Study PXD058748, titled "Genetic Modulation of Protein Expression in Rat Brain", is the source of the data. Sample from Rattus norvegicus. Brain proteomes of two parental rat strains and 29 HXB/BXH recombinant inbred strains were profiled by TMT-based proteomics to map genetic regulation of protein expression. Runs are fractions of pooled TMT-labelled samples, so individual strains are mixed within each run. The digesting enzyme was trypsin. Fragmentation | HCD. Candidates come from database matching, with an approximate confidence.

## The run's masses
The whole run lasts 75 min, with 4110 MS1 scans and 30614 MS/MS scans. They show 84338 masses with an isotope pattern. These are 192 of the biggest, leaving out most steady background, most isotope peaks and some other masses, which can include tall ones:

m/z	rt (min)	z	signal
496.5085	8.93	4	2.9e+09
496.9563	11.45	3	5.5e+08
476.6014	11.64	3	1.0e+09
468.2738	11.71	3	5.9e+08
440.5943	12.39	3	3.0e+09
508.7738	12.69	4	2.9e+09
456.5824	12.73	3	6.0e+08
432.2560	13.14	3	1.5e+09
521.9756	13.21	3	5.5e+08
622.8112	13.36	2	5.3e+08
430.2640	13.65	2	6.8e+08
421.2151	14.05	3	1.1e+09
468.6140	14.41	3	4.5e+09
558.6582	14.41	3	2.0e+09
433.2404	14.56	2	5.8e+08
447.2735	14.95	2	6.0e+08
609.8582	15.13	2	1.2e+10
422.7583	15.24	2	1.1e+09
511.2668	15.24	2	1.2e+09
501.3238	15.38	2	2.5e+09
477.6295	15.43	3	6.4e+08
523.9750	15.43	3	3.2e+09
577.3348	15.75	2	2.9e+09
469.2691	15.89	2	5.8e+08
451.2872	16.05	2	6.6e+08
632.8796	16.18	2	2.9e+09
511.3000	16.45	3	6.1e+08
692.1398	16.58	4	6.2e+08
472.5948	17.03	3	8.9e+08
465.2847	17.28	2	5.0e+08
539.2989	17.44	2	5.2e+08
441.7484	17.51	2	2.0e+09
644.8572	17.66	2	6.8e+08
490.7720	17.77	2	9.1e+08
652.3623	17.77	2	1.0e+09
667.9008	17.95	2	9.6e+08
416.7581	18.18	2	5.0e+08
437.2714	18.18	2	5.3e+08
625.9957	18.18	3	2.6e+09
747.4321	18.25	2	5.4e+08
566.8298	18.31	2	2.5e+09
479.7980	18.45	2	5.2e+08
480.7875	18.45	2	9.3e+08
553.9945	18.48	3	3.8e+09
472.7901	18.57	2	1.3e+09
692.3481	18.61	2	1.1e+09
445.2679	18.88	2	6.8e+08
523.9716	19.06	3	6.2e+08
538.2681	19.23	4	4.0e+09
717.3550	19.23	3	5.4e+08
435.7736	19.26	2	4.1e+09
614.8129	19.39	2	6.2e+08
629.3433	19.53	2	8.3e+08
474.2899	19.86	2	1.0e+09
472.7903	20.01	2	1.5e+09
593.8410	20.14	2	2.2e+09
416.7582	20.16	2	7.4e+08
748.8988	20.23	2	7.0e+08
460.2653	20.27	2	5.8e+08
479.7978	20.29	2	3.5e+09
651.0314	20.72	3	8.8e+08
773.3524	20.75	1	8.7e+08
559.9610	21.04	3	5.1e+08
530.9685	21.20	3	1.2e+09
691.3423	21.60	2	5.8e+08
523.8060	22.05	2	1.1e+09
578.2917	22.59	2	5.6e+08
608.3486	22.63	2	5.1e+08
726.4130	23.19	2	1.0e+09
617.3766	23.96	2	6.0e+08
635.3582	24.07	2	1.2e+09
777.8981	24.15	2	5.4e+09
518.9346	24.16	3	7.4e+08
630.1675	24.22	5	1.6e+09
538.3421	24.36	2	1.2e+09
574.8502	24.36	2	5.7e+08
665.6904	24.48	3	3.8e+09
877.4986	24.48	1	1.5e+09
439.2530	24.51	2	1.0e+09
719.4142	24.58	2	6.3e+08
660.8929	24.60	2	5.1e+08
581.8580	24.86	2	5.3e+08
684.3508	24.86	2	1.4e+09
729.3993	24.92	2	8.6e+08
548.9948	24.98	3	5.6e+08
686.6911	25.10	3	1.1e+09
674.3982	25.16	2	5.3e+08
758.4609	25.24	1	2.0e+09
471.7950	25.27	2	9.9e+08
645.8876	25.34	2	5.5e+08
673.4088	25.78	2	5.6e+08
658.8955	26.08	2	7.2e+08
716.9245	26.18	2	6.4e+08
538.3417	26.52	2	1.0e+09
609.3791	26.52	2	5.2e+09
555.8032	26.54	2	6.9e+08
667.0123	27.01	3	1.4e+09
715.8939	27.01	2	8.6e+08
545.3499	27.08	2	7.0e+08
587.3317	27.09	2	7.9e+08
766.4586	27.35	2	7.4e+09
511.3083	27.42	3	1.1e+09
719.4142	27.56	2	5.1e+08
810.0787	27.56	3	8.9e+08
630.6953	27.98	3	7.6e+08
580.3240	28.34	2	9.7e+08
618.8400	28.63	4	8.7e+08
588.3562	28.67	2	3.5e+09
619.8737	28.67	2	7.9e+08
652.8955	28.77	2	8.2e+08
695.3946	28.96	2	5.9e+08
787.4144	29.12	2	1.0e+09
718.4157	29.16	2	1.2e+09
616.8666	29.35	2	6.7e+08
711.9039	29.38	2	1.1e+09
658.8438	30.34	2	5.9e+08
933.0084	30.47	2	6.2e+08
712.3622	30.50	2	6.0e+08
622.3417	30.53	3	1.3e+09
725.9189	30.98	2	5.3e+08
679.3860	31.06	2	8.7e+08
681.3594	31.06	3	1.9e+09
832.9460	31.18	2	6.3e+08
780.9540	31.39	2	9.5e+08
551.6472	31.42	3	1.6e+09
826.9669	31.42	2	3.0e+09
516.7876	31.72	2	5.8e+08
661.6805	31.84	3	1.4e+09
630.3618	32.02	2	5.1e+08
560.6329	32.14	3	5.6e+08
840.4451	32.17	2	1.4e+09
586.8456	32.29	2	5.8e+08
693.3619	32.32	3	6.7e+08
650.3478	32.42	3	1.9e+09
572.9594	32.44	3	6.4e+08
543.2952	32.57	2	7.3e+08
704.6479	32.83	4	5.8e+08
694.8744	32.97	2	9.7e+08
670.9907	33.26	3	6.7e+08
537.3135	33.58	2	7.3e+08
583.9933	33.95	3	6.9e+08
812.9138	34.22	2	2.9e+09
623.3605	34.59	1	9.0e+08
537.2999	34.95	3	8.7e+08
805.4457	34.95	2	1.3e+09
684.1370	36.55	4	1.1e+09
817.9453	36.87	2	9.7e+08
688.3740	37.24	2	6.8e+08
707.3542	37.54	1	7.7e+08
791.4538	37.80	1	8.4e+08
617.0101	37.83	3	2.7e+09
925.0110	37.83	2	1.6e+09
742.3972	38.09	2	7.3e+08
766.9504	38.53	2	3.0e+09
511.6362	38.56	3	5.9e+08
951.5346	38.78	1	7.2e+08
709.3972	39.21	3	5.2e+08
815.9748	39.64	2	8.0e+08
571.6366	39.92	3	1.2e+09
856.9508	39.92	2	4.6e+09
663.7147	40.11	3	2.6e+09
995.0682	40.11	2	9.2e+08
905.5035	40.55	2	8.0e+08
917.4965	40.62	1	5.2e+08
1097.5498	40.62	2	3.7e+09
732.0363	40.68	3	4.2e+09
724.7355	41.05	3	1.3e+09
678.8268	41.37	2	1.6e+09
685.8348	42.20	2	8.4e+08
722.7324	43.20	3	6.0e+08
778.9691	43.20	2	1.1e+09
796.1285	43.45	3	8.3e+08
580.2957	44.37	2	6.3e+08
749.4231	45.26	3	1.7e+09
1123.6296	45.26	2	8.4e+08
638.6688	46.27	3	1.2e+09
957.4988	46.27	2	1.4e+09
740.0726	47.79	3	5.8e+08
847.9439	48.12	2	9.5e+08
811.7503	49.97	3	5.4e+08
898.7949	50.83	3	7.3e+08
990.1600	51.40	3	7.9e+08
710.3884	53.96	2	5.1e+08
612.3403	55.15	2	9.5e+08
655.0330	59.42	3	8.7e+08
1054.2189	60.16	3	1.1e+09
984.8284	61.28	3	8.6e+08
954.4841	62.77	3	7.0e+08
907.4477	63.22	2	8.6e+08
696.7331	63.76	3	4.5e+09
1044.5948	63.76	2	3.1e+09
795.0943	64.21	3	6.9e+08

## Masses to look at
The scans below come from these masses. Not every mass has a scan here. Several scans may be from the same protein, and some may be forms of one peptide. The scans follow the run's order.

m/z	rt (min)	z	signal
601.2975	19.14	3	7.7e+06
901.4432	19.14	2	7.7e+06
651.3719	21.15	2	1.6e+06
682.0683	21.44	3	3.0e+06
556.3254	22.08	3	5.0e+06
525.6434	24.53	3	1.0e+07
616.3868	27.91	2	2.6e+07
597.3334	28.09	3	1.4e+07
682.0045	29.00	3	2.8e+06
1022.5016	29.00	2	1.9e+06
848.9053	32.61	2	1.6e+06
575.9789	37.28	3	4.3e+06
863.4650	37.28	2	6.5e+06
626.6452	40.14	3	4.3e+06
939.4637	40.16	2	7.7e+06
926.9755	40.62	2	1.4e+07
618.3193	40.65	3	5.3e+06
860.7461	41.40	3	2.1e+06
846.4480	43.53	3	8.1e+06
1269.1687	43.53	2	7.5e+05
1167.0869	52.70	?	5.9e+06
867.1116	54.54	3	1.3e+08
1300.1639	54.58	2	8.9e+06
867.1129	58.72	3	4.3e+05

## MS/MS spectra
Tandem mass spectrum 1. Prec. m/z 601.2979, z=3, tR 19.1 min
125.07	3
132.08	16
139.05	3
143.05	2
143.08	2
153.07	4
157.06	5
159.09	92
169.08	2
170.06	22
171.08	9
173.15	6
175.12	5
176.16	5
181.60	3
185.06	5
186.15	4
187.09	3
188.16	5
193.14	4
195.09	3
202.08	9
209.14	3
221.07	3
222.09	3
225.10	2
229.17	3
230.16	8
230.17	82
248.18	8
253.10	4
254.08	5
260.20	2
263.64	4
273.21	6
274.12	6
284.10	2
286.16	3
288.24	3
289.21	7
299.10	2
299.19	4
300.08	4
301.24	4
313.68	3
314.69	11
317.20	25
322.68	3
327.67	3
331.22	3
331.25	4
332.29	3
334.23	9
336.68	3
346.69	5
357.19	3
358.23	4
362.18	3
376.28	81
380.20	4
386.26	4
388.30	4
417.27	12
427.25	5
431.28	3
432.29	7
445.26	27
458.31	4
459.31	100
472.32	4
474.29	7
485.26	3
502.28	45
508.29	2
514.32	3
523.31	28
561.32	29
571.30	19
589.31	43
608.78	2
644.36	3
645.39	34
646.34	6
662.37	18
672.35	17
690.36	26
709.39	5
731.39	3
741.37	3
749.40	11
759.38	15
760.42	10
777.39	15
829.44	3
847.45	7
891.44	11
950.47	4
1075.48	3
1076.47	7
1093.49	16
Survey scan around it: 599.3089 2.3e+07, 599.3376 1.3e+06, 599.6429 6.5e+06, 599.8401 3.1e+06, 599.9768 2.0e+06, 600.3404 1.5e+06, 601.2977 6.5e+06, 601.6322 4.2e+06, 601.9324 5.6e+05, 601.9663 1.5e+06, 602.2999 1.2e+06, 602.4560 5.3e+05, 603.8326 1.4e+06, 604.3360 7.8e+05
Assigned peaks: 376.28 [y1 +K[TMT6plex]] | 523.31 [y2 +M[Oxidation]] | 709.39 [y3 +W] | 317.20 [b1 +[TMT6plex]-S] | 445.26 [b2 +Q] | 502.28 [b3 +G] | 589.31 [b4 +S] | 690.36 [b5 +T] | 777.39 [b6 +S] | 891.44 [b7 +N] | 1093.49 [b9 +SD] | 459.31 [y2-CH4SO] | 645.39 [y3-CH4SO] | 346.69 [y3-NH3(2+)] | 760.42 [y4-CH4SO] | 847.45 [y5-CH4SO] | 427.25 [b2-H2O] | 485.26 [b3-NH3] | 571.30 [b4-H2O] | 672.35 [b5-H2O] | 759.38 [b6-H2O] | 1075.48 [b9-H2O] | 1076.47 [b9-NH3] | 289.21 [a1] | 417.27 [a2] | 474.29 [a3] | 561.32 [a4] | 662.37 [a5] | 749.40 [a6] | 202.08 [internal SN] | 159.09 [W immonium] | 230.17 [whole tag]
Best candidate: [TMT6plex]-SQGSTSNSDWM[Oxidation]K[TMT6plex]
Confidence: confident, 99%
Protein: Microtubule-associated protein 1B (Map1b, P15205)

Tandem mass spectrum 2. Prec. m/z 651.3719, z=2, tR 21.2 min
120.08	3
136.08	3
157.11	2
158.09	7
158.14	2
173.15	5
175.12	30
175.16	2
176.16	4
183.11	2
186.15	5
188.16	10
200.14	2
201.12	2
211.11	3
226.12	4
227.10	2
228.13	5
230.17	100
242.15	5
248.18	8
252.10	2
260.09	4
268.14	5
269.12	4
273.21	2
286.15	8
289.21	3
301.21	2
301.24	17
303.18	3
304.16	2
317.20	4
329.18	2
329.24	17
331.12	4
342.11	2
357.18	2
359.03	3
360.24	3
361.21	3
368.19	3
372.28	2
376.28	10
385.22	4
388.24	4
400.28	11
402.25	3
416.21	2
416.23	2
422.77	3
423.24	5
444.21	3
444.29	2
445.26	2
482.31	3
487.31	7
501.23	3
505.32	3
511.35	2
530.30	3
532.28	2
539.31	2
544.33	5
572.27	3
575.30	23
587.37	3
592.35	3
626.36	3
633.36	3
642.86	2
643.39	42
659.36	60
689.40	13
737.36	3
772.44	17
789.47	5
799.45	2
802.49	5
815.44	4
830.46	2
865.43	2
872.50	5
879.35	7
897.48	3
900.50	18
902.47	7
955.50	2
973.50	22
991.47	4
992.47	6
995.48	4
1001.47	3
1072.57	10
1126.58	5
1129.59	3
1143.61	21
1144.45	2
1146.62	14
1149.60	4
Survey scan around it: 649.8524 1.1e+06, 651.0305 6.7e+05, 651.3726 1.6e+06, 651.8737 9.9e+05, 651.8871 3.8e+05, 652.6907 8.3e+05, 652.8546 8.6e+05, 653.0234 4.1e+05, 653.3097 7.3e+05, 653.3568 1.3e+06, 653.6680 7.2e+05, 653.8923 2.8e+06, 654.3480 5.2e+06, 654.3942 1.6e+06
Assigned peaks: 175.12 [y1 +R] | 303.18 [y2 +Q] | 402.25 [y3 +V] | 530.30 [y4 +Q] | 643.39 [y5 +L] | 815.44 [y7 +GD] | 902.47 [y8 +S] | 973.50 [y9 +A] | 329.24 [b1 +[TMT6plex]-V] | 400.28 [b2 +A] | 487.31 [b3 +S] | 544.33 [b4 +G] | 659.36 [b5 +D] | 772.44 [b6 +L] | 900.50 [b7 +Q] | 157.11 [y1-H2O] | 158.09 [y1-NH3] | 286.15 [y2-NH3] | 385.22 [y3-NH3] | 626.36 [y5-NH3] | 301.24 [a1] | 372.28 [a2] | 872.50 [a7] | 642.86 [parent-NH3(2+)] | 200.14 [internal QV-CO] | 228.13 [internal QV] | 242.15 [internal LQ] | 260.09 [internal SGD] | 331.12 [internal ASGD] | 357.18 [internal DLQ] | 230.17 [whole tag]
Best candidate: [TMT6plex]-VASGDLQVQR
Confidence: confident, 99%
Protein: Immunoglobulin superfamily member 8 (Igsf8, A0A8I6ANQ3)
Likely also present: [TMT6plex]-SAC[Carbamidomethyl]K[TMT6plex]EDIPSEK[TMT6plex] (3+), giving 376.28 [y1] | 388.24 [b2] | 505.32 [y2] | 592.35 [y3] | 689.40 [y4] | 802.49 [y5] | 1149.60 [b6]

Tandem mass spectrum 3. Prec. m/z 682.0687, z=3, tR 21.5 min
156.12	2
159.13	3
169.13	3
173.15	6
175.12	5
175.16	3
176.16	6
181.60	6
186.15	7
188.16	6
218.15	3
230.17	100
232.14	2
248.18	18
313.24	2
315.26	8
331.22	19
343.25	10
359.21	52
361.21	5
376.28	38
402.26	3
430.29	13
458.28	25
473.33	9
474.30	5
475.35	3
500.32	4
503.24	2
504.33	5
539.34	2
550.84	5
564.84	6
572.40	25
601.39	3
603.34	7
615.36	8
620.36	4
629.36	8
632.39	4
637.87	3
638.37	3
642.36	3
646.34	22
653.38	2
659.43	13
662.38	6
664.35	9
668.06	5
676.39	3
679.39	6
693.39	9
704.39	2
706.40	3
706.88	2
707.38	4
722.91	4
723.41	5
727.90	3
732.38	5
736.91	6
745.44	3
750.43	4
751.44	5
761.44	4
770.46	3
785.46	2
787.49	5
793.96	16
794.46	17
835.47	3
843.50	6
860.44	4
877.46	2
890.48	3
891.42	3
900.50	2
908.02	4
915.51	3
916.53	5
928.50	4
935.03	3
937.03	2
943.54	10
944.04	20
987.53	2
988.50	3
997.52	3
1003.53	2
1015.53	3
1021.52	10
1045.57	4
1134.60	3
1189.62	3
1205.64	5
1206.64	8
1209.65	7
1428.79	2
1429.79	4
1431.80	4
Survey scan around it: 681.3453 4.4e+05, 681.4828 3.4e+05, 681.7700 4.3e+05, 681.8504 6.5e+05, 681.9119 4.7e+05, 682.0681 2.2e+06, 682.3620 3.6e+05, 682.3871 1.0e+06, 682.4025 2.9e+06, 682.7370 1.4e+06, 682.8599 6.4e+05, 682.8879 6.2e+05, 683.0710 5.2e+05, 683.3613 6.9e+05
Assigned peaks: 376.28 [y1 +K[TMT6plex]] | 475.35 [y2 +V] | 572.40 [y3 +P] | 659.43 [y4 +S] | 787.49 [y5 +Q] | 916.53 [y6 +E] | 1045.57 [y7 +E] | 745.44 [y9(2+) +SK[TMT6plex]] | 793.96 [y10(2+) +P] | 843.50 [y11(2+) +V] | 359.21 [b1 +[TMT6plex]-E] | 458.28 [b2 +V] | 642.36 [b4 +PS] | 500.32 [b5(2+) +K[TMT6plex]] | 564.84 [b6(2+) +E] | 629.36 [b7(2+) +E] | 693.39 [b8(2+) +Q] | 736.91 [b9(2+) +S] | 770.46 [y5-NH3] | 727.90 [b9-H2O(2+)] | 331.22 [a1] | 430.29 [a2] | 676.39 [parent-NH3(3+)] | 928.50 [internal PSK[TMT6plex]EEQ] | 230.17 [whole tag] | 794.46 [y10(2+) M+1]
Best candidate: [TMT6plex]-EVPSK[TMT6plex]EEQSPVK[TMT6plex]
Confidence: confident, 99%
Protein: Microtubule-associated protein 1B (Map1b, P15205)

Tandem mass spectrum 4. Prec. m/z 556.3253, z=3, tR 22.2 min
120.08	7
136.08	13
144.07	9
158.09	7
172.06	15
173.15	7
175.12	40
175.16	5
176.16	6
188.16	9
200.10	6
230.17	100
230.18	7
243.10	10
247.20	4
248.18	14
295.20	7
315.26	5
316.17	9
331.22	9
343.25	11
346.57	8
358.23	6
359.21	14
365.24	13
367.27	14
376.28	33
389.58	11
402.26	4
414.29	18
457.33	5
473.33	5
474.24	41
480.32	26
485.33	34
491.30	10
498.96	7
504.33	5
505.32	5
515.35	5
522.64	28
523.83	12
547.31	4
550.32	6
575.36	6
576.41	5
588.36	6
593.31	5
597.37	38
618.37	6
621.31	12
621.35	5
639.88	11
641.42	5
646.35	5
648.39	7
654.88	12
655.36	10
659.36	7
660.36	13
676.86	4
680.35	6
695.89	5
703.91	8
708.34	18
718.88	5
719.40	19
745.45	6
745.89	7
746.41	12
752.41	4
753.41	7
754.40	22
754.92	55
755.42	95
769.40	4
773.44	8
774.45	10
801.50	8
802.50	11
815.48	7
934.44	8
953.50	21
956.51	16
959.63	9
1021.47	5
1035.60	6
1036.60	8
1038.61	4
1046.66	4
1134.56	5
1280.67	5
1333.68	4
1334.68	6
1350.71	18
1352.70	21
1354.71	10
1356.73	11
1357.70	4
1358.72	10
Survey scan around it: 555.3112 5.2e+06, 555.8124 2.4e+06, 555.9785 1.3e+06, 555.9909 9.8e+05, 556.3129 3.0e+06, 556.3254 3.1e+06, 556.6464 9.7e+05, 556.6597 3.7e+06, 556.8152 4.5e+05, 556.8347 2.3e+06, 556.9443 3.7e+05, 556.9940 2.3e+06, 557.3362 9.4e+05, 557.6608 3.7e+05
Assigned peaks: 376.28 [y1 +K[TMT6plex]] | 367.27 [y2(2+) +K[TMT6plex]] | 959.63 [y4 +PE] | 480.32 [y4(2+)] | 1046.66 [y5 +S] | 523.83 [y5(2+)] | 597.37 [y6(2+) +F] | 654.88 [y7(2+) +D] | 359.21 [b1 +[TMT6plex]-E] | 474.24 [b2 +D] | 621.31 [b3 +F] | 708.34 [b4 +S] | 934.44 [b6 +PE] | 646.35 [b7(2+) +K[TMT6plex]] | 331.22 [a1] | 593.31 [a3] | 680.35 [a4] | 550.32 [parent-H2O(3+)] | 120.08 [F immonium] | 230.17 [whole tag]
Best candidate: [TMT6plex]-EDFSPEK[TMT6plex]K[TMT6plex]
Confidence: confident, 99%
Protein: Microtubule-associated protein 1B (Map1b, P15205)

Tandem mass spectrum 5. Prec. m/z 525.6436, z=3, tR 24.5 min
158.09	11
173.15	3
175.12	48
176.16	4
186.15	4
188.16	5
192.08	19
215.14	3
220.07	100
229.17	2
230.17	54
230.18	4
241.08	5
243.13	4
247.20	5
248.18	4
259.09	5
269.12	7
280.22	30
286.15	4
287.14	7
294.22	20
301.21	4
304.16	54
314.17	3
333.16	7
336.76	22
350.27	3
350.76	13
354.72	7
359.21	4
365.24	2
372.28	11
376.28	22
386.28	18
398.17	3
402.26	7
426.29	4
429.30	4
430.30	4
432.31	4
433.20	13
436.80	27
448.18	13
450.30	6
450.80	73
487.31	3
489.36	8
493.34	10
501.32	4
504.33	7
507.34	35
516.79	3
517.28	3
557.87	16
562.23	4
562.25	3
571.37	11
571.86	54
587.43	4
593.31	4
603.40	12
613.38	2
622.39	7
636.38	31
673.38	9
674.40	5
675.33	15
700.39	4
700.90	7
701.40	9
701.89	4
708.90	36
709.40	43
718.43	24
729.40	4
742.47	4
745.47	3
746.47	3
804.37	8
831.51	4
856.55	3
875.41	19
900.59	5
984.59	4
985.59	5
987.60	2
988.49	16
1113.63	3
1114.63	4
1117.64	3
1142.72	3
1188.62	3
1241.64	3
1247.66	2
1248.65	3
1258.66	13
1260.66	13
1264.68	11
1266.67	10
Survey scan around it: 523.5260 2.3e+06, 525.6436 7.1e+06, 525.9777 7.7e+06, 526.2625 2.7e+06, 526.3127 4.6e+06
Assigned peaks: 175.12 [y1 +R] | 304.16 [y2 +E] | 433.20 [y3 +E] | 562.25 [y4 +E] | 675.33 [y5 +L] | 804.37 [y6 +E] | 875.41 [y7 +A] | 988.49 [y8 +I] | 587.43 [b1 +[TMT6plex]-K[TMT6plex]] | 294.22 [b1(2+)] | 350.76 [b2(2+) +I] | 386.28 [b3(2+) +A] | 900.59 [b4 +E] | 450.80 [b4(2+)] | 507.34 [b5(2+) +L] | 1142.72 [b6 +E] | 571.86 [b6(2+)] | 636.38 [b7(2+) +E] | 700.90 [b8(2+) +E] | 158.09 [y1-NH3] | 286.15 [y2-H2O] | 287.14 [y2-NH3] | 314.17 [internal IAE] | 230.17 [whole tag] | 701.40 [b8(2+) M+1]
Best candidate: [TMT6plex]-K[TMT6plex]IAELEEER
Confidence: confident, 99%
Protein: Microtubule-associated protein 1B (Map1b, P15205)

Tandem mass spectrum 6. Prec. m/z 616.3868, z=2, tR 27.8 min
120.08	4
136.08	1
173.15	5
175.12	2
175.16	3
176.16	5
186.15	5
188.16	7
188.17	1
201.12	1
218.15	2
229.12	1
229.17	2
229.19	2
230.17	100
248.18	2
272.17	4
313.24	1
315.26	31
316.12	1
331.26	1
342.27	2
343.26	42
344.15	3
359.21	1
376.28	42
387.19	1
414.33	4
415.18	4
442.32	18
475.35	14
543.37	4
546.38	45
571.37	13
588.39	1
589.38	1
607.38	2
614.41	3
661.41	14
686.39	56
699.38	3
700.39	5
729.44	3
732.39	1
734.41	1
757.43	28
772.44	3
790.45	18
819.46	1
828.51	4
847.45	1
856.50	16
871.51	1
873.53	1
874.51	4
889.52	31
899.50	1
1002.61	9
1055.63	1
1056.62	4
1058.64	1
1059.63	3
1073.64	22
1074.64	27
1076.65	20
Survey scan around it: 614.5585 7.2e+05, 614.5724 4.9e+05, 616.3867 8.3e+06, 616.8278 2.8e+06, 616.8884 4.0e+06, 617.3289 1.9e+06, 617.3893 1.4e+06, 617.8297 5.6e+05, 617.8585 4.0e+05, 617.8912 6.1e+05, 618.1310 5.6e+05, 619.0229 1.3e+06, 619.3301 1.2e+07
Assigned peaks: 376.28 [y1 +K[TMT6plex]] | 475.35 [y2 +V] | 546.38 [y3 +A] | 661.41 [y4 +D] | 790.45 [y5 +E] | 889.52 [y6 +V] | 343.26 [b1 +[TMT6plex]-I] | 442.32 [b2 +V] | 571.37 [b3 +E] | 686.39 [b4 +D] | 757.43 [b5 +A] | 856.50 [b6 +V] | 772.44 [y5-H2O] | 871.51 [y6-H2O] | 315.26 [a1] | 414.33 [a2] | 543.37 [a3] | 729.44 [a5] | 828.51 [a6] | 607.38 [parent-H2O(2+)] | 201.12 [internal VE-CO] | 229.12 [internal VE] | 316.12 [internal EDA] | 344.15 [internal VED] | 415.18 [internal VEDA] | 230.17 [whole tag]
Best candidate: [TMT6plex]-IVEDAVK[TMT6plex]
Confidence: confident, 99%
Protein: D-glutamate cyclase, mitochondrial (Dglucy, D4A9W3)

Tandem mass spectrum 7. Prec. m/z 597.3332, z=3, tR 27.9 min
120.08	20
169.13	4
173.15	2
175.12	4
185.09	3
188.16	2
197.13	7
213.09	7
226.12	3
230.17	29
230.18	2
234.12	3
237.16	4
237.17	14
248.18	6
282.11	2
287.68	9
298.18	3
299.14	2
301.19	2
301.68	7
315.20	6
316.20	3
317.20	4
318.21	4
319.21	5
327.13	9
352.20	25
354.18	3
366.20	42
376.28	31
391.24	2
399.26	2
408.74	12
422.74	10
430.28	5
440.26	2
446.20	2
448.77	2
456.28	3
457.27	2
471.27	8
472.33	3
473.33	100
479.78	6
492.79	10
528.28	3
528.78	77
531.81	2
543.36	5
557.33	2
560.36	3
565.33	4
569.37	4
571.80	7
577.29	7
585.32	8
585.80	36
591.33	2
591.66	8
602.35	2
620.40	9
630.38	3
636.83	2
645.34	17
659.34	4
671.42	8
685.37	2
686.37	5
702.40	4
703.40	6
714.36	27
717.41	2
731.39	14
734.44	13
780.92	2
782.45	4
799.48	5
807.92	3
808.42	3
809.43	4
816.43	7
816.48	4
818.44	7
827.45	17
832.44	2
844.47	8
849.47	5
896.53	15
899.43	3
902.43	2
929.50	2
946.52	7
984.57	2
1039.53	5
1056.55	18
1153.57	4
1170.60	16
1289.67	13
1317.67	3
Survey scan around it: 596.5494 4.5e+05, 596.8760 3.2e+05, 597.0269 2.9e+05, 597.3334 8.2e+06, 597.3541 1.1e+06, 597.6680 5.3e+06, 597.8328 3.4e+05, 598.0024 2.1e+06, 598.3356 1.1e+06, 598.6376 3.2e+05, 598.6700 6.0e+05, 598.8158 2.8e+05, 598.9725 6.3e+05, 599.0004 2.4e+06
Assigned peaks: 376.28 [y1 +K[TMT6plex]] | 473.33 [y2 +P] | 237.17 [y2(2+)] | 620.40 [y3 +F] | 734.44 [y4 +N] | 849.47 [y5 +D] | 946.52 [y6 +P] | 317.20 [b1 +[TMT6plex]-S] | 237.16 [b2(2+) +R] | 602.35 [b3 +E] | 301.68 [b3(2+)] | 731.39 [b4 +E] | 366.20 [b4(2+)] | 844.47 [b5 +L] | 422.74 [b5(2+)] | 471.27 [b6(2+) +P] | 1056.55 [b7 +D] | 528.78 [b7(2+)] | 1170.60 [b8 +N] | 585.80 [b8(2+)] | 1317.67 [b9 +F] | 659.34 [b9(2+)] | 717.41 [y4-NH3] | 832.44 [y5-NH3] | 929.50 [y6-NH3] | 456.28 [b2-NH3] | 585.32 [b3-NH3] | 714.36 [b4-NH3] | 827.45 [b5-NH3] | 1039.53 [b7-NH3] | 1153.57 [b8-NH3] | 577.29 [b8-NH3(2+)] | 703.40 [a4] | 816.48 [a5] | 1289.67 [a9] | 591.33 [parent-H2O(3+)] | 591.66 [parent-NH3(3+)] | 185.09 [internal PD-CO] | 213.09 [internal PD] | 327.13 [internal PDN] | 528.28 [internal REEL] | 120.08 [F immonium] | 230.17 [whole tag]
Best candidate: [TMT6plex]-SREELPDNFPK[TMT6plex]
Confidence: confident, 99%
Protein: Guanylate cyclase soluble subunit alpha-2 (Gucy1a2, Q9WVI4)

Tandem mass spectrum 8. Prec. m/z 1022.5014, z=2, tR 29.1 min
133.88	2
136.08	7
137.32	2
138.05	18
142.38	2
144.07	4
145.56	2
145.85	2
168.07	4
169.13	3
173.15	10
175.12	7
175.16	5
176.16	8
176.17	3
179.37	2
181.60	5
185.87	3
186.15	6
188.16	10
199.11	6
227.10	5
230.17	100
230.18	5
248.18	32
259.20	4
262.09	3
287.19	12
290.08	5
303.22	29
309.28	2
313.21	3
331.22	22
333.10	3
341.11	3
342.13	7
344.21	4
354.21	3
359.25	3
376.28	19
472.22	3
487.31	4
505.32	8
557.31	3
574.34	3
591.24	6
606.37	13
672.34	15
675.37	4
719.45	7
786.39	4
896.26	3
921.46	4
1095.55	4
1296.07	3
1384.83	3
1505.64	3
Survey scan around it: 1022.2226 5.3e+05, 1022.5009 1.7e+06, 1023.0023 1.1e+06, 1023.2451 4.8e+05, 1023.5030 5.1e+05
Assigned peaks: 376.28 [y1 +K[TMT6plex]] | 505.32 [y2 +E] | 606.37 [y3 +T] | 719.45 [y4 +I] | 1095.55 [y7 +SC[Carbamidomethyl]E] | 331.22 [b1 +[TMT6plex]-T] | 557.31 [b3 +PE] | 672.34 [b4 +D] | 786.39 [b6 +GG] | 359.25 [y1-NH3] | 487.31 [y2-H2O] | 303.22 [a1] | 342.13 [internal PED] | 136.08 [Y immonium] | 230.17 [whole tag]
Best candidate: [TMT6plex]-TPEDGGYSC[Carbamidomethyl]EITEK[TMT6plex]
Confidence: confident, 99%
Protein: Microtubule-associated protein 1B (Map1b, P15205)

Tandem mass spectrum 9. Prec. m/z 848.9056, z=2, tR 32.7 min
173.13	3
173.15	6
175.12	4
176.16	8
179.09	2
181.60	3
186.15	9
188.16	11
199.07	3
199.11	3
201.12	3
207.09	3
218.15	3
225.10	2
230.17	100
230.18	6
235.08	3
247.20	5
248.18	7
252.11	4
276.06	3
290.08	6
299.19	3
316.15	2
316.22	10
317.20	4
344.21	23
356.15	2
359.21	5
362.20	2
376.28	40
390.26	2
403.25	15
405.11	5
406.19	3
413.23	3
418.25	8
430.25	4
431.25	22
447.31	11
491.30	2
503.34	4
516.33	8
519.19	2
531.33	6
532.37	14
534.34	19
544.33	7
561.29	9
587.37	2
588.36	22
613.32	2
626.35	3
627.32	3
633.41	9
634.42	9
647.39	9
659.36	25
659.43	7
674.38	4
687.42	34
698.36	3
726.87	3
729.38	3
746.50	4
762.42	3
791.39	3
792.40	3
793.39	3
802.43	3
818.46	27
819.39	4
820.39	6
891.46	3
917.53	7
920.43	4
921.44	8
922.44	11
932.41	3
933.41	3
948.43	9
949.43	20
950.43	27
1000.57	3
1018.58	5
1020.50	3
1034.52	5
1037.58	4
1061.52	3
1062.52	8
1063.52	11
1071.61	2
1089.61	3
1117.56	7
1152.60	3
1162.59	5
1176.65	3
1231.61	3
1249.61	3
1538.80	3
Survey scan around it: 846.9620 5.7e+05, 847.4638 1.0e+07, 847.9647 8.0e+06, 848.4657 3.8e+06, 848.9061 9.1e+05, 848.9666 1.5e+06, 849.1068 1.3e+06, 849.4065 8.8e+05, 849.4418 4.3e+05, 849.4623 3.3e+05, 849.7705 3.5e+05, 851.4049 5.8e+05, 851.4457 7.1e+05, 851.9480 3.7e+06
Assigned peaks: 175.12 [y1 +R] | 406.19 [y3 +AC[Carbamidomethyl]] | 359.21 [b1 +[TMT6plex]-E] | 430.25 [b2 +A] | 561.29 [b3 +M] | 674.38 [b4 +I] | 802.43 [b5 +Q] | 1162.59 [b8 +C[Carbamidomethyl]SL] | 230.17 [whole tag]
Best candidate: [TMT6plex]-EAMIQC[Carbamidomethyl]SLEAC[Carbamidomethyl]R
Confidence: leaning, 80%
Protein: Solute carrier family 4 member 1 adaptor protein (Slc4a1ap, A0A8I6A1K0), if the peptide is right
Likely also present: [TMT6plex]-NSLDC[Carbamidomethyl]EIVSAK[TMT6plex] (2+), giving 376.28 [y1] | 431.25 [b2] | 447.31 [y2] | 534.34 [y3] | 544.33 [b3] | 633.41 [y4] | 659.36 [b4] | 746.50 [y5] | 819.39 [b5] | 948.43 [b6] | 1061.52 [b7]

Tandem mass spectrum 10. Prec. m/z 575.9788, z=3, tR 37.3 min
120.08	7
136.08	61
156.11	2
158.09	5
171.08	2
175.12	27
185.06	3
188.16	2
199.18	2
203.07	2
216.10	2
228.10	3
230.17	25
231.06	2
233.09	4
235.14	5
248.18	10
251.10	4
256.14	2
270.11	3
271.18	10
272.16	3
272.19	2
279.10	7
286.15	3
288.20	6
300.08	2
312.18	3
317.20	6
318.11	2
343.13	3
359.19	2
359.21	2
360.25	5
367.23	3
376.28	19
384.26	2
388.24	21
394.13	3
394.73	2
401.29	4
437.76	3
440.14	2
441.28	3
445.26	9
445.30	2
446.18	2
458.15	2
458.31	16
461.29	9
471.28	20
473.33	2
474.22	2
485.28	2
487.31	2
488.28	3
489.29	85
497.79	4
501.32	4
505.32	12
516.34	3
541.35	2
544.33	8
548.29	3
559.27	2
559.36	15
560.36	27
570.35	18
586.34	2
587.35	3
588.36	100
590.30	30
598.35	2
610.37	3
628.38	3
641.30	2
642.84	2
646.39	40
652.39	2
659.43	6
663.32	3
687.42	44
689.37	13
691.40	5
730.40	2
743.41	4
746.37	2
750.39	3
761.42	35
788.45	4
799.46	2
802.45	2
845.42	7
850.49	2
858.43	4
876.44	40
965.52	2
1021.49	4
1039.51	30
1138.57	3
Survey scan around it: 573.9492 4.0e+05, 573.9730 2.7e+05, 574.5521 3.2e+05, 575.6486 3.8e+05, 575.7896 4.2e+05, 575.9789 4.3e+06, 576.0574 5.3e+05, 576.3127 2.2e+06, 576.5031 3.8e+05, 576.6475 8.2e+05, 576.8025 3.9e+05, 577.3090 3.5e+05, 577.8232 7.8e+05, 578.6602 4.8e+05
Assigned peaks: 175.12 [y1 +R] | 288.20 [y2 +I] | 401.29 [y3 +L] | 458.31 [y4 +G] | 559.36 [y5 +T] | 646.39 [y6 +S] | 761.42 [y7 +D] | 876.44 [y8 +D] | 1039.51 [y9 +Y] | 1138.57 [y10 +V] | 317.20 [b1 +[TMT6plex]-S] | 388.24 [b2 +A] | 489.29 [b3 +T] | 588.36 [b4 +V] | 687.42 [b5 +V] | 850.49 [b6 +Y] | 965.52 [b7 +D] | 158.09 [y1-NH3] | 271.18 [y2-NH3] | 384.26 [y3-NH3] | 441.28 [y4-NH3] | 541.35 [y5-H2O] | 628.38 [y6-H2O] | 743.41 [y7-H2O] | 858.43 [y8-H2O] | 1021.49 [y9-H2O] | 471.28 [b3-H2O] | 570.35 [b4-H2O] | 360.25 [a2] | 461.29 [a3] | 560.36 [a4] | 659.43 [a5] | 185.06 [internal DS-H2O] | 203.07 [internal DS] | 231.06 [internal DD] | 251.10 [internal YD-CO] | 272.16 [internal ATV] | 279.10 [internal YD] | 359.19 [internal STGL] | 394.13 [internal YDD] | 136.08 [Y immonium] | 230.17 [whole tag]
Best candidate: [TMT6plex]-SATVVYDDSTGLIR
Confidence: confident, 99%
Protein: Glutamate receptor ionotropic, kainate 3 (Grik3, P42264)

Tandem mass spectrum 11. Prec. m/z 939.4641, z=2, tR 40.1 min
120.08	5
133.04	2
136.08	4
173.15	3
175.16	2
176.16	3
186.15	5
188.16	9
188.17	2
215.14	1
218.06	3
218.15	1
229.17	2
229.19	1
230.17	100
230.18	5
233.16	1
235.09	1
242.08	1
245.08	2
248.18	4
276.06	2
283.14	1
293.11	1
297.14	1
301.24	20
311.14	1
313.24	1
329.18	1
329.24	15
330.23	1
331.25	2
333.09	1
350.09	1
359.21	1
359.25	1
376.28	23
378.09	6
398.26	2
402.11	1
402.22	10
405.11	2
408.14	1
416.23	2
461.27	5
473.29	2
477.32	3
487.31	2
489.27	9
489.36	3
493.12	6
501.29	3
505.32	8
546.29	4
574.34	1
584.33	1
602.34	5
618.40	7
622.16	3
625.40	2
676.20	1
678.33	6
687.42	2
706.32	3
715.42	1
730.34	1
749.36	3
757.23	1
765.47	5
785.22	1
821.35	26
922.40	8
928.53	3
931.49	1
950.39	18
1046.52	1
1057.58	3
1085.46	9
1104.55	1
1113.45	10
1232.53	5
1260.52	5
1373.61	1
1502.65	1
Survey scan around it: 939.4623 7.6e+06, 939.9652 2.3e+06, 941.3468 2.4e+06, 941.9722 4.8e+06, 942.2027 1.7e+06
Assigned peaks: 376.28 [y1 +K[TMT6plex]] | 505.32 [y2 +E] | 618.40 [y3 +L] | 765.47 [y4 +F] | 928.53 [y5 +Y] | 1057.58 [y6 +E] | 329.24 [b1 +[TMT6plex]-V] | 489.27 [b2 +C[Carbamidomethyl]] | 546.29 [b3 +G] | 706.32 [b4 +C[Carbamidomethyl]] | 821.35 [b5 +D] | 950.39 [b6 +E] | 1113.45 [b7 +Y] | 1260.52 [b8 +F] | 1373.61 [b9 +L] | 1502.65 [b10 +E] | 359.25 [y1-NH3] | 487.31 [y2-H2O] | 301.24 [a1] | 461.27 [a2] | 678.33 [a4] | 922.40 [a6] | 1085.46 [a7] | 1232.53 [a8] | 218.06 [internal C[Carbamidomethyl]G] | 245.08 [internal DE] | 276.06 [internal C[Carbamidomethyl]D] | 283.14 [internal YF-CO] | 293.11 [internal EY] | 311.14 [internal YF] | 333.09 [internal GC[Carbamidomethyl]D] | 378.09 [internal C[Carbamidomethyl]GC[Carbamidomethyl]] | 405.11 [internal C[Carbamidomethyl]DE] | 408.14 [internal DEY] | 493.12 [internal C[Carbamidomethyl]GC[Carbamidomethyl]D] | 120.08 [F immonium] | 133.04 [C(cam) immonium] | 136.08 [Y immonium] | 230.17 [whole tag]
Best candidate: [TMT6plex]-VC[Carbamidomethyl]GC[Carbamidomethyl]DEYFLEK[TMT6plex]
Confidence: confident, 99%
Protein: Phosphatidylinositol 4,5-bisphosphate 3-kinase catalytic subunit alpha isoform (Pik3ca, A0A0G2K344)

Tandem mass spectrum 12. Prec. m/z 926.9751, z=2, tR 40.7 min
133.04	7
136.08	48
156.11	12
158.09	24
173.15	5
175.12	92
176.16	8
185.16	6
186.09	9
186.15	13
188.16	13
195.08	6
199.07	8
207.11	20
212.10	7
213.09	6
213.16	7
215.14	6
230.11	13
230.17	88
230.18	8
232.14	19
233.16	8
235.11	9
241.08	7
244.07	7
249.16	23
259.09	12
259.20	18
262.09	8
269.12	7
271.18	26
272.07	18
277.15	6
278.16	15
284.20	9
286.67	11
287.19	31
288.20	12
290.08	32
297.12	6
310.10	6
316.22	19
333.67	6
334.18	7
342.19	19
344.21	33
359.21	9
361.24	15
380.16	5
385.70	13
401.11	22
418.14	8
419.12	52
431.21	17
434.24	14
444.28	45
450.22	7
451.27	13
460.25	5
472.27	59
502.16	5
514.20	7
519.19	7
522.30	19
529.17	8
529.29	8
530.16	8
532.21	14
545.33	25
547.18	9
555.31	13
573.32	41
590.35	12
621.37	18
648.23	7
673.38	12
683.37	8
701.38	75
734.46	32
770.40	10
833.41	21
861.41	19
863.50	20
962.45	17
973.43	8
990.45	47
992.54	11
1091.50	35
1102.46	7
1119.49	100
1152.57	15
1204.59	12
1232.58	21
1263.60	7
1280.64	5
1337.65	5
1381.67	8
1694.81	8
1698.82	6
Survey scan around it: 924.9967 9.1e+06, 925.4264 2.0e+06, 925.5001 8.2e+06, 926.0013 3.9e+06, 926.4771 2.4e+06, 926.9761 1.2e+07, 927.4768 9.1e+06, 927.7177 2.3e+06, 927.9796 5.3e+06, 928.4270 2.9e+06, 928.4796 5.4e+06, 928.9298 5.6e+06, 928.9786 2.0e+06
Assigned peaks: 175.12 [y1 +R] | 288.20 [y2 +L] | 451.27 [y3 +Y] | 522.30 [y4 +A] | 621.37 [y5 +V] | 734.46 [y6 +L] | 863.50 [y7 +E] | 992.54 [y8 +E] | 1152.57 [y9 +C[Carbamidomethyl]] | 1280.64 [y10 +Q] | 1381.67 [y11 +T] | 287.19 [b1 +[TMT6plex]-G] | 344.21 [b2 +G] | 472.27 [b3 +Q] | 573.32 [b4 +T] | 701.38 [b5 +Q] | 861.41 [b6 +C[Carbamidomethyl]] | 990.45 [b7 +E] | 1119.49 [b8 +E] | 1232.58 [b9 +L] | 158.09 [y1-NH3] | 271.18 [y2-NH3] | 434.24 [y3-NH3] | 1263.60 [y10-NH3] | 555.31 [b4-H2O] | 683.37 [b5-H2O] | 973.43 [b7-NH3] | 1102.46 [b8-NH3] | 259.20 [a1] | 316.22 [a2] | 444.28 [a3] | 545.33 [a4] | 673.38 [a5] | 833.41 [a6] | 962.45 [a7] | 1091.50 [a8] | 1204.59 [a9] | 185.16 [internal LV-CO] | 186.09 [internal GQ] | 207.11 [internal AY-CO] | 212.10 [internal QT-H2O] | 213.16 [internal LV] | 230.11 [internal QT] | 235.11 [internal AY] | 241.08 [internal EE-H2O] | 249.16 [internal YL-CO] | 259.09 [internal EE] | 262.09 [internal C[Carbamidomethyl]E-CO] | 272.07 [internal C[Carbamidomethyl]E-H2O] | 277.15 [internal YL] | 284.20 [internal LVA] | 290.08 [internal C[Carbamidomethyl]E] | 334.18 [internal VAY] | 401.11 [internal C[Carbamidomethyl]EE-H2O] | 418.14 [internal QC[Carbamidomethyl]E] | 419.12 [internal C[Carbamidomethyl]EE] | 519.19 [internal TQC[Carbamidomethyl]E] | 532.21 [internal C[Carbamidomethyl]EEL] | 547.18 [internal QC[Carbamidomethyl]EE] | 133.04 [C(cam) immonium] | 136.08 [Y immonium] | 230.17 [whole tag]
Best candidate: [TMT6plex]-GGQTQC[Carbamidomethyl]EELVAYLR
Confidence: confident, 99%
Protein: Integrin subunit alpha V (Itgav, F1LZX9)

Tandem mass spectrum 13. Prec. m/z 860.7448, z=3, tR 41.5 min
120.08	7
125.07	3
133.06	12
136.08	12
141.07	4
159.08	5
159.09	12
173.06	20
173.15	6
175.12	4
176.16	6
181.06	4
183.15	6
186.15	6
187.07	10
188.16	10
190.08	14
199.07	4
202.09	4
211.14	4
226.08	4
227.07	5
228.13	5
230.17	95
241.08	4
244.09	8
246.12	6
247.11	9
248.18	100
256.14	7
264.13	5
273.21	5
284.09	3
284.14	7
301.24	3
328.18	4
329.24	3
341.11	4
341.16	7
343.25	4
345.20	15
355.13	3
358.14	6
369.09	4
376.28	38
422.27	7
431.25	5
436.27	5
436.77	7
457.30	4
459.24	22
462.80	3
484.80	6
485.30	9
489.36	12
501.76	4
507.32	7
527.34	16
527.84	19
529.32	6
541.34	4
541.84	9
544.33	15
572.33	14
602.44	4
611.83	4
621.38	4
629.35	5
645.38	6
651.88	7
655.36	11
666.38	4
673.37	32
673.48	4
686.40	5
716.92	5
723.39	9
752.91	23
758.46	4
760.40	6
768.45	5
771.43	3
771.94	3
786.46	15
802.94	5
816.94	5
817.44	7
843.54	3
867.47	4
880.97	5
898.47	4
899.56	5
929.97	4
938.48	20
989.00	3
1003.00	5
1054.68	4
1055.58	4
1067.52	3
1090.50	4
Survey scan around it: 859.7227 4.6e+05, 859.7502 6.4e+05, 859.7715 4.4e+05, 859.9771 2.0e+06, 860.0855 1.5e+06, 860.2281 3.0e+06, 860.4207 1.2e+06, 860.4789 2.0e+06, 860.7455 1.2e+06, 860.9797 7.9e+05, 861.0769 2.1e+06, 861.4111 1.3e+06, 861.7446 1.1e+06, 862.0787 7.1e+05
Assigned peaks: 376.28 [y1 +K[TMT6plex]] | 507.32 [y2 +M] | 723.39 [y4 +SE] | 329.24 [b1 +[TMT6plex]-V] | 457.30 [b2 +Q] | 544.33 [b3 +S] | 673.37 [b4 +E] | 760.40 [b5 +S] | 655.36 [b4-H2O] | 301.24 [a1] | 645.38 [a4] | 120.08 [F immonium] | 230.17 [whole tag]
Best candidate: [TMT6plex]-VQSESSSQDSLDAFM[Oxidation]SEMK[TMT6plex]
Confidence: fairly confident, 90%
Protein: Solute carrier family 4 member 1 adaptor protein (Slc4a1ap, A0A8I6A1K0)

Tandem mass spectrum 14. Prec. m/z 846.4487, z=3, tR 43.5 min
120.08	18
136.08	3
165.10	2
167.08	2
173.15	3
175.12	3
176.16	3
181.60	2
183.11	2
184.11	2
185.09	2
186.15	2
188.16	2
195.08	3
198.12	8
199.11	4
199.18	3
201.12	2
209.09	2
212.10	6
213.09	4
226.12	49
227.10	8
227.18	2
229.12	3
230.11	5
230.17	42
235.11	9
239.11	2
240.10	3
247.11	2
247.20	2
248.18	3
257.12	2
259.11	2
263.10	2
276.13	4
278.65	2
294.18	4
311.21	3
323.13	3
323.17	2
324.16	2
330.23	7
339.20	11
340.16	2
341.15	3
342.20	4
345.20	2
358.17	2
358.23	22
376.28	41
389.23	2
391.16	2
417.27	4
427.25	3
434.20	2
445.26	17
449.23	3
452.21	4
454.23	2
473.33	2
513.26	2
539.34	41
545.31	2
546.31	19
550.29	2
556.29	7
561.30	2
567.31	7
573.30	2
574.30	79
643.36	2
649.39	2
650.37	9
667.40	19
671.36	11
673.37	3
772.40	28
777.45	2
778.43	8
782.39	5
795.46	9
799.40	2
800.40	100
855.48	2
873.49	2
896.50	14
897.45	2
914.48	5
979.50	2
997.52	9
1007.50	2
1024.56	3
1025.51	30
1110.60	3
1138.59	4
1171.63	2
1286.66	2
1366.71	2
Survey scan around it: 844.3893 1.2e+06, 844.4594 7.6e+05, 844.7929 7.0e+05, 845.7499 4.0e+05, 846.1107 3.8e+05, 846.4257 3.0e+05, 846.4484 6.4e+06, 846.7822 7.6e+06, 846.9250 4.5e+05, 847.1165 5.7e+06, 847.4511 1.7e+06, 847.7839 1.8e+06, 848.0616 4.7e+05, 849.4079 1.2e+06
Assigned peaks: 376.28 [y1 +K[TMT6plex]] | 539.34 [y2 +Y] | 667.40 [y3 +Q] | 795.46 [y4 +Q] | 896.50 [y5 +T] | 1024.56 [y6 +Q] | 1171.63 [y7 +F] | 1286.66 [y8 +D] | 358.23 [b1 +[TMT6plex]-Q] | 445.26 [b2 +S] | 574.30 [b3 +E] | 671.36 [b4 +P] | 800.40 [b5 +E] | 897.45 [b6 +P] | 1025.51 [b7 +Q] | 1138.59 [b8 +I] | 1366.71 [b10 +LD] | 649.39 [y3-H2O] | 650.37 [y3-NH3] | 777.45 [y4-H2O] | 778.43 [y4-NH3] | 427.25 [b2-H2O] | 556.29 [b3-H2O] | 782.39 [b5-H2O] | 1007.50 [b7-H2O] | 330.23 [a1] | 417.27 [a2] | 546.31 [a3] | 643.36 [a4] | 772.40 [a5] | 997.52 [a7] | 1110.60 [a8] | 198.12 [internal PQ-CO] | 199.11 [internal EP-CO] | 199.18 [internal IL-CO] | 201.12 [internal LD-CO] | 209.09 [internal EP-H2O] | 212.10 [internal QT-H2O] | 226.12 [internal PQ] | 227.10 [internal EP] | 227.18 [internal IL] | 229.12 [internal LD] | 230.11 [internal QT] | 235.11 [internal DF-CO] | 257.12 [internal QQ] | 263.10 [internal DF] | 276.13 [internal FQ] | 324.16 [internal PEP] | 339.20 [internal PQI] | 340.16 [internal QTQ-H2O] | 342.20 [internal ILD] | 358.17 [internal QTQ] | 391.16 [internal DFQ] | 452.21 [internal PEPQ] | 567.31 [internal PQILD] | 120.08 [F immonium] | 136.08 [Y immonium] | 230.17 [whole tag]
Best candidate: [TMT6plex]-QSEPEPQILDFQTQQYK[TMT6plex]
Confidence: confident, 99%
Protein: Peroxisomal acyl-coenzyme A oxidase 1 (Acox1, P07872)

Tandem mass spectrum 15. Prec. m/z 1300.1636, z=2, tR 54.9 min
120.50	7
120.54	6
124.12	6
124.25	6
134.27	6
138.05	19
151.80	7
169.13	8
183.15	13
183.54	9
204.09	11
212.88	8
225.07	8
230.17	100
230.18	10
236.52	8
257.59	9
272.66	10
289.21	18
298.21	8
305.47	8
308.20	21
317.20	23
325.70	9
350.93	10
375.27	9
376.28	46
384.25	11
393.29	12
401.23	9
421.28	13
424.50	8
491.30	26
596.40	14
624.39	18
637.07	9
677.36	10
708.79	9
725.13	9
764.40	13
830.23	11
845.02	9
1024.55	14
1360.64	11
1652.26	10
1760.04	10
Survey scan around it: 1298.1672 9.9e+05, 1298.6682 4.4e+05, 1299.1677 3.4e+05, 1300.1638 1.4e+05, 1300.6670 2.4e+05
Assigned peaks: 376.28 [y1 +K[TMT6plex]] | 491.30 [y2 +D] | 677.36 [y4 +AD] | 764.40 [y5 +S] | 1024.55 [y7 +FL] | 317.20 [b1 +[TMT6plex]-S] | 624.39 [b4 +PPL] | 289.21 [a1] | 596.40 [a4] | 308.20 [internal PPL] | 421.28 [internal PPLI] | 230.17 [whole tag]
Best candidate: [TMT6plex]-SPPLIGSESAYEDFLSADDK[TMT6plex]
Confidence: fairly confident, 90%
Protein: Microtubule-associated protein 1B (Map1b, P15205)

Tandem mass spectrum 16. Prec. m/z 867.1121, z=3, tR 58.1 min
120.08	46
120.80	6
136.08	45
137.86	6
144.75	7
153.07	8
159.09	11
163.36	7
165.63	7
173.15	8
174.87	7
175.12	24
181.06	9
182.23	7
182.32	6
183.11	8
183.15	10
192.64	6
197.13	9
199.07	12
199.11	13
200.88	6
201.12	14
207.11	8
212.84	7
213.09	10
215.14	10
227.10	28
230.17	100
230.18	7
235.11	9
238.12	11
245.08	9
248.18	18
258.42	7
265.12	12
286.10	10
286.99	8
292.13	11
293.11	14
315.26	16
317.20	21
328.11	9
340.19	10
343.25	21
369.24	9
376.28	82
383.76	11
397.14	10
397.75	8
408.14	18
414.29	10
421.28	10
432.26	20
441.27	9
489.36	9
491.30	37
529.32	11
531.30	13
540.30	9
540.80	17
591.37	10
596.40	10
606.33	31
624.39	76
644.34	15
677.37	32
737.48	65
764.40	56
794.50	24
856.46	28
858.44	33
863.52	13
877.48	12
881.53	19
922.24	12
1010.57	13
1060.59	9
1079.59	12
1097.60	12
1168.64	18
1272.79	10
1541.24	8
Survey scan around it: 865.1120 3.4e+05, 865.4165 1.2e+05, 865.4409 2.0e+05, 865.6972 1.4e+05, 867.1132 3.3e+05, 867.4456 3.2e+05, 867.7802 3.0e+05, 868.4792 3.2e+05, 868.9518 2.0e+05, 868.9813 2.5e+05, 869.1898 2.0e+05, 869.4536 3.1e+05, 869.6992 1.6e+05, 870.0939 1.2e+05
Same neutral mass as scan 15, at another charge, but 3 min later. Recurring here: scan 15's b1, b4, y1, y2, y4 and y5.
Assigned peaks: 376.28 [y1 +K[TMT6plex]] | 491.30 [y2 +D] | 606.33 [y3 +D] | 677.37 [y4 +A] | 764.40 [y5 +S] | 877.48 [y6 +L] | 317.20 [b1 +[TMT6plex]-S] | 624.39 [b4 +PPL] | 737.48 [b5 +I] | 794.50 [b6 +G] | 881.53 [b7 +S] | 1010.57 [b8 +E] | 1097.60 [b9 +S] | 1168.64 [b10 +A] | 863.52 [b7-H2O] | 1079.59 [b9-H2O] | 596.40 [a4] | 183.11 [internal LS-H2O] | 201.12 [internal LS] | 207.11 [internal AY-CO] | 235.11 [internal AY] | 245.08 [internal ED] | 265.12 [internal YE-CO] | 293.11 [internal YE] | 408.14 [internal YED] | 421.28 [internal PPLI] | 120.08 [F immonium] | 136.08 [Y immonium] | 230.17 [whole tag]
Best candidate: [TMT6plex]-SPPLIGSESAYEDFLSADDK[TMT6plex]
Confidence: confident, 99%
Protein: Microtubule-associated protein 1B (Map1b, P15205)

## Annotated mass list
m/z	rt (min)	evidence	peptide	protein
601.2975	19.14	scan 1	[TMT6plex]-SQGSTSNSDWM[Oxidation]K[TMT6plex]	Map1b
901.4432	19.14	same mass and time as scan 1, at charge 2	[TMT6plex]-SQGSTSNSDWM[Oxidation]K[TMT6plex]	Map1b
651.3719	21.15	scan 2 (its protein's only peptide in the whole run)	[TMT6plex]-VASGDLQVQR	Igsf8 (rests on one peptide)
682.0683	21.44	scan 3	[TMT6plex]-EVPSK[TMT6plex]EEQSPVK[TMT6plex]	Map1b
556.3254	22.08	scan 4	[TMT6plex]-EDFSPEK[TMT6plex]K[TMT6plex]	Map1b
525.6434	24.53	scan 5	[TMT6plex]-K[TMT6plex]IAELEEER	Map1b
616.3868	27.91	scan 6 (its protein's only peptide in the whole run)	[TMT6plex]-IVEDAVK[TMT6plex]	Dglucy (rests on one peptide)
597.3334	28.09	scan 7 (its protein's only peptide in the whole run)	[TMT6plex]-SREELPDNFPK[TMT6plex]	Gucy1a2 (rests on one peptide)
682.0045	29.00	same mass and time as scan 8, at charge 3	[TMT6plex]-TPEDGGYSC[Carbamidomethyl]EITEK[TMT6plex]	Map1b
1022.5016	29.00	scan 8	[TMT6plex]-TPEDGGYSC[Carbamidomethyl]EITEK[TMT6plex]	Map1b
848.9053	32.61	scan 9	[TMT6plex]-EAMIQC[Carbamidomethyl]SLEAC[Carbamidomethyl]R (uncertain)	Slc4a1ap, if the peptide is right
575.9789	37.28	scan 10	[TMT6plex]-SATVVYDDSTGLIR	Grik3
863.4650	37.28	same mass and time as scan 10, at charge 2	[TMT6plex]-SATVVYDDSTGLIR	Grik3
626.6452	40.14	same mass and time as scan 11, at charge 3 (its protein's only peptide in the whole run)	[TMT6plex]-VC[Carbamidomethyl]GC[Carbamidomethyl]DEYFLEK[TMT6plex]	Pik3ca (rests on one peptide)
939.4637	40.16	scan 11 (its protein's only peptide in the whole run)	[TMT6plex]-VC[Carbamidomethyl]GC[Carbamidomethyl]DEYFLEK[TMT6plex]	Pik3ca (rests on one peptide)
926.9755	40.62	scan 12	[TMT6plex]-GGQTQC[Carbamidomethyl]EELVAYLR	Itgav
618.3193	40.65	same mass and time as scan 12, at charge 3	[TMT6plex]-GGQTQC[Carbamidomethyl]EELVAYLR	Itgav
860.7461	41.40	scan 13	[TMT6plex]-VQSESSSQDSLDAFM[Oxidation]SEMK[TMT6plex]	Slc4a1ap
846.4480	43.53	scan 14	[TMT6plex]-QSEPEPQILDFQTQQYK[TMT6plex]	Acox1
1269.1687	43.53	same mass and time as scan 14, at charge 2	[TMT6plex]-QSEPEPQILDFQTQQYK[TMT6plex]	Acox1
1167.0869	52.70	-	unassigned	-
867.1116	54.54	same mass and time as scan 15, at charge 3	[TMT6plex]-SPPLIGSESAYEDFLSADDK[TMT6plex]	Map1b
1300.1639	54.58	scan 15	[TMT6plex]-SPPLIGSESAYEDFLSADDK[TMT6plex]	Map1b
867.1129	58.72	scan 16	[TMT6plex]-SPPLIGSESAYEDFLSADDK[TMT6plex]	Map1b

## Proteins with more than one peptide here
- Scans 1, 3, 4, 5, 8, 15 and 16: 6 peptides of Microtubule-associated protein 1B (Map1b, P15205). These scans cover residues 327-347, 606-617, 1393-1412, 1462-1469 and 1925-1938 of its 2461 residues.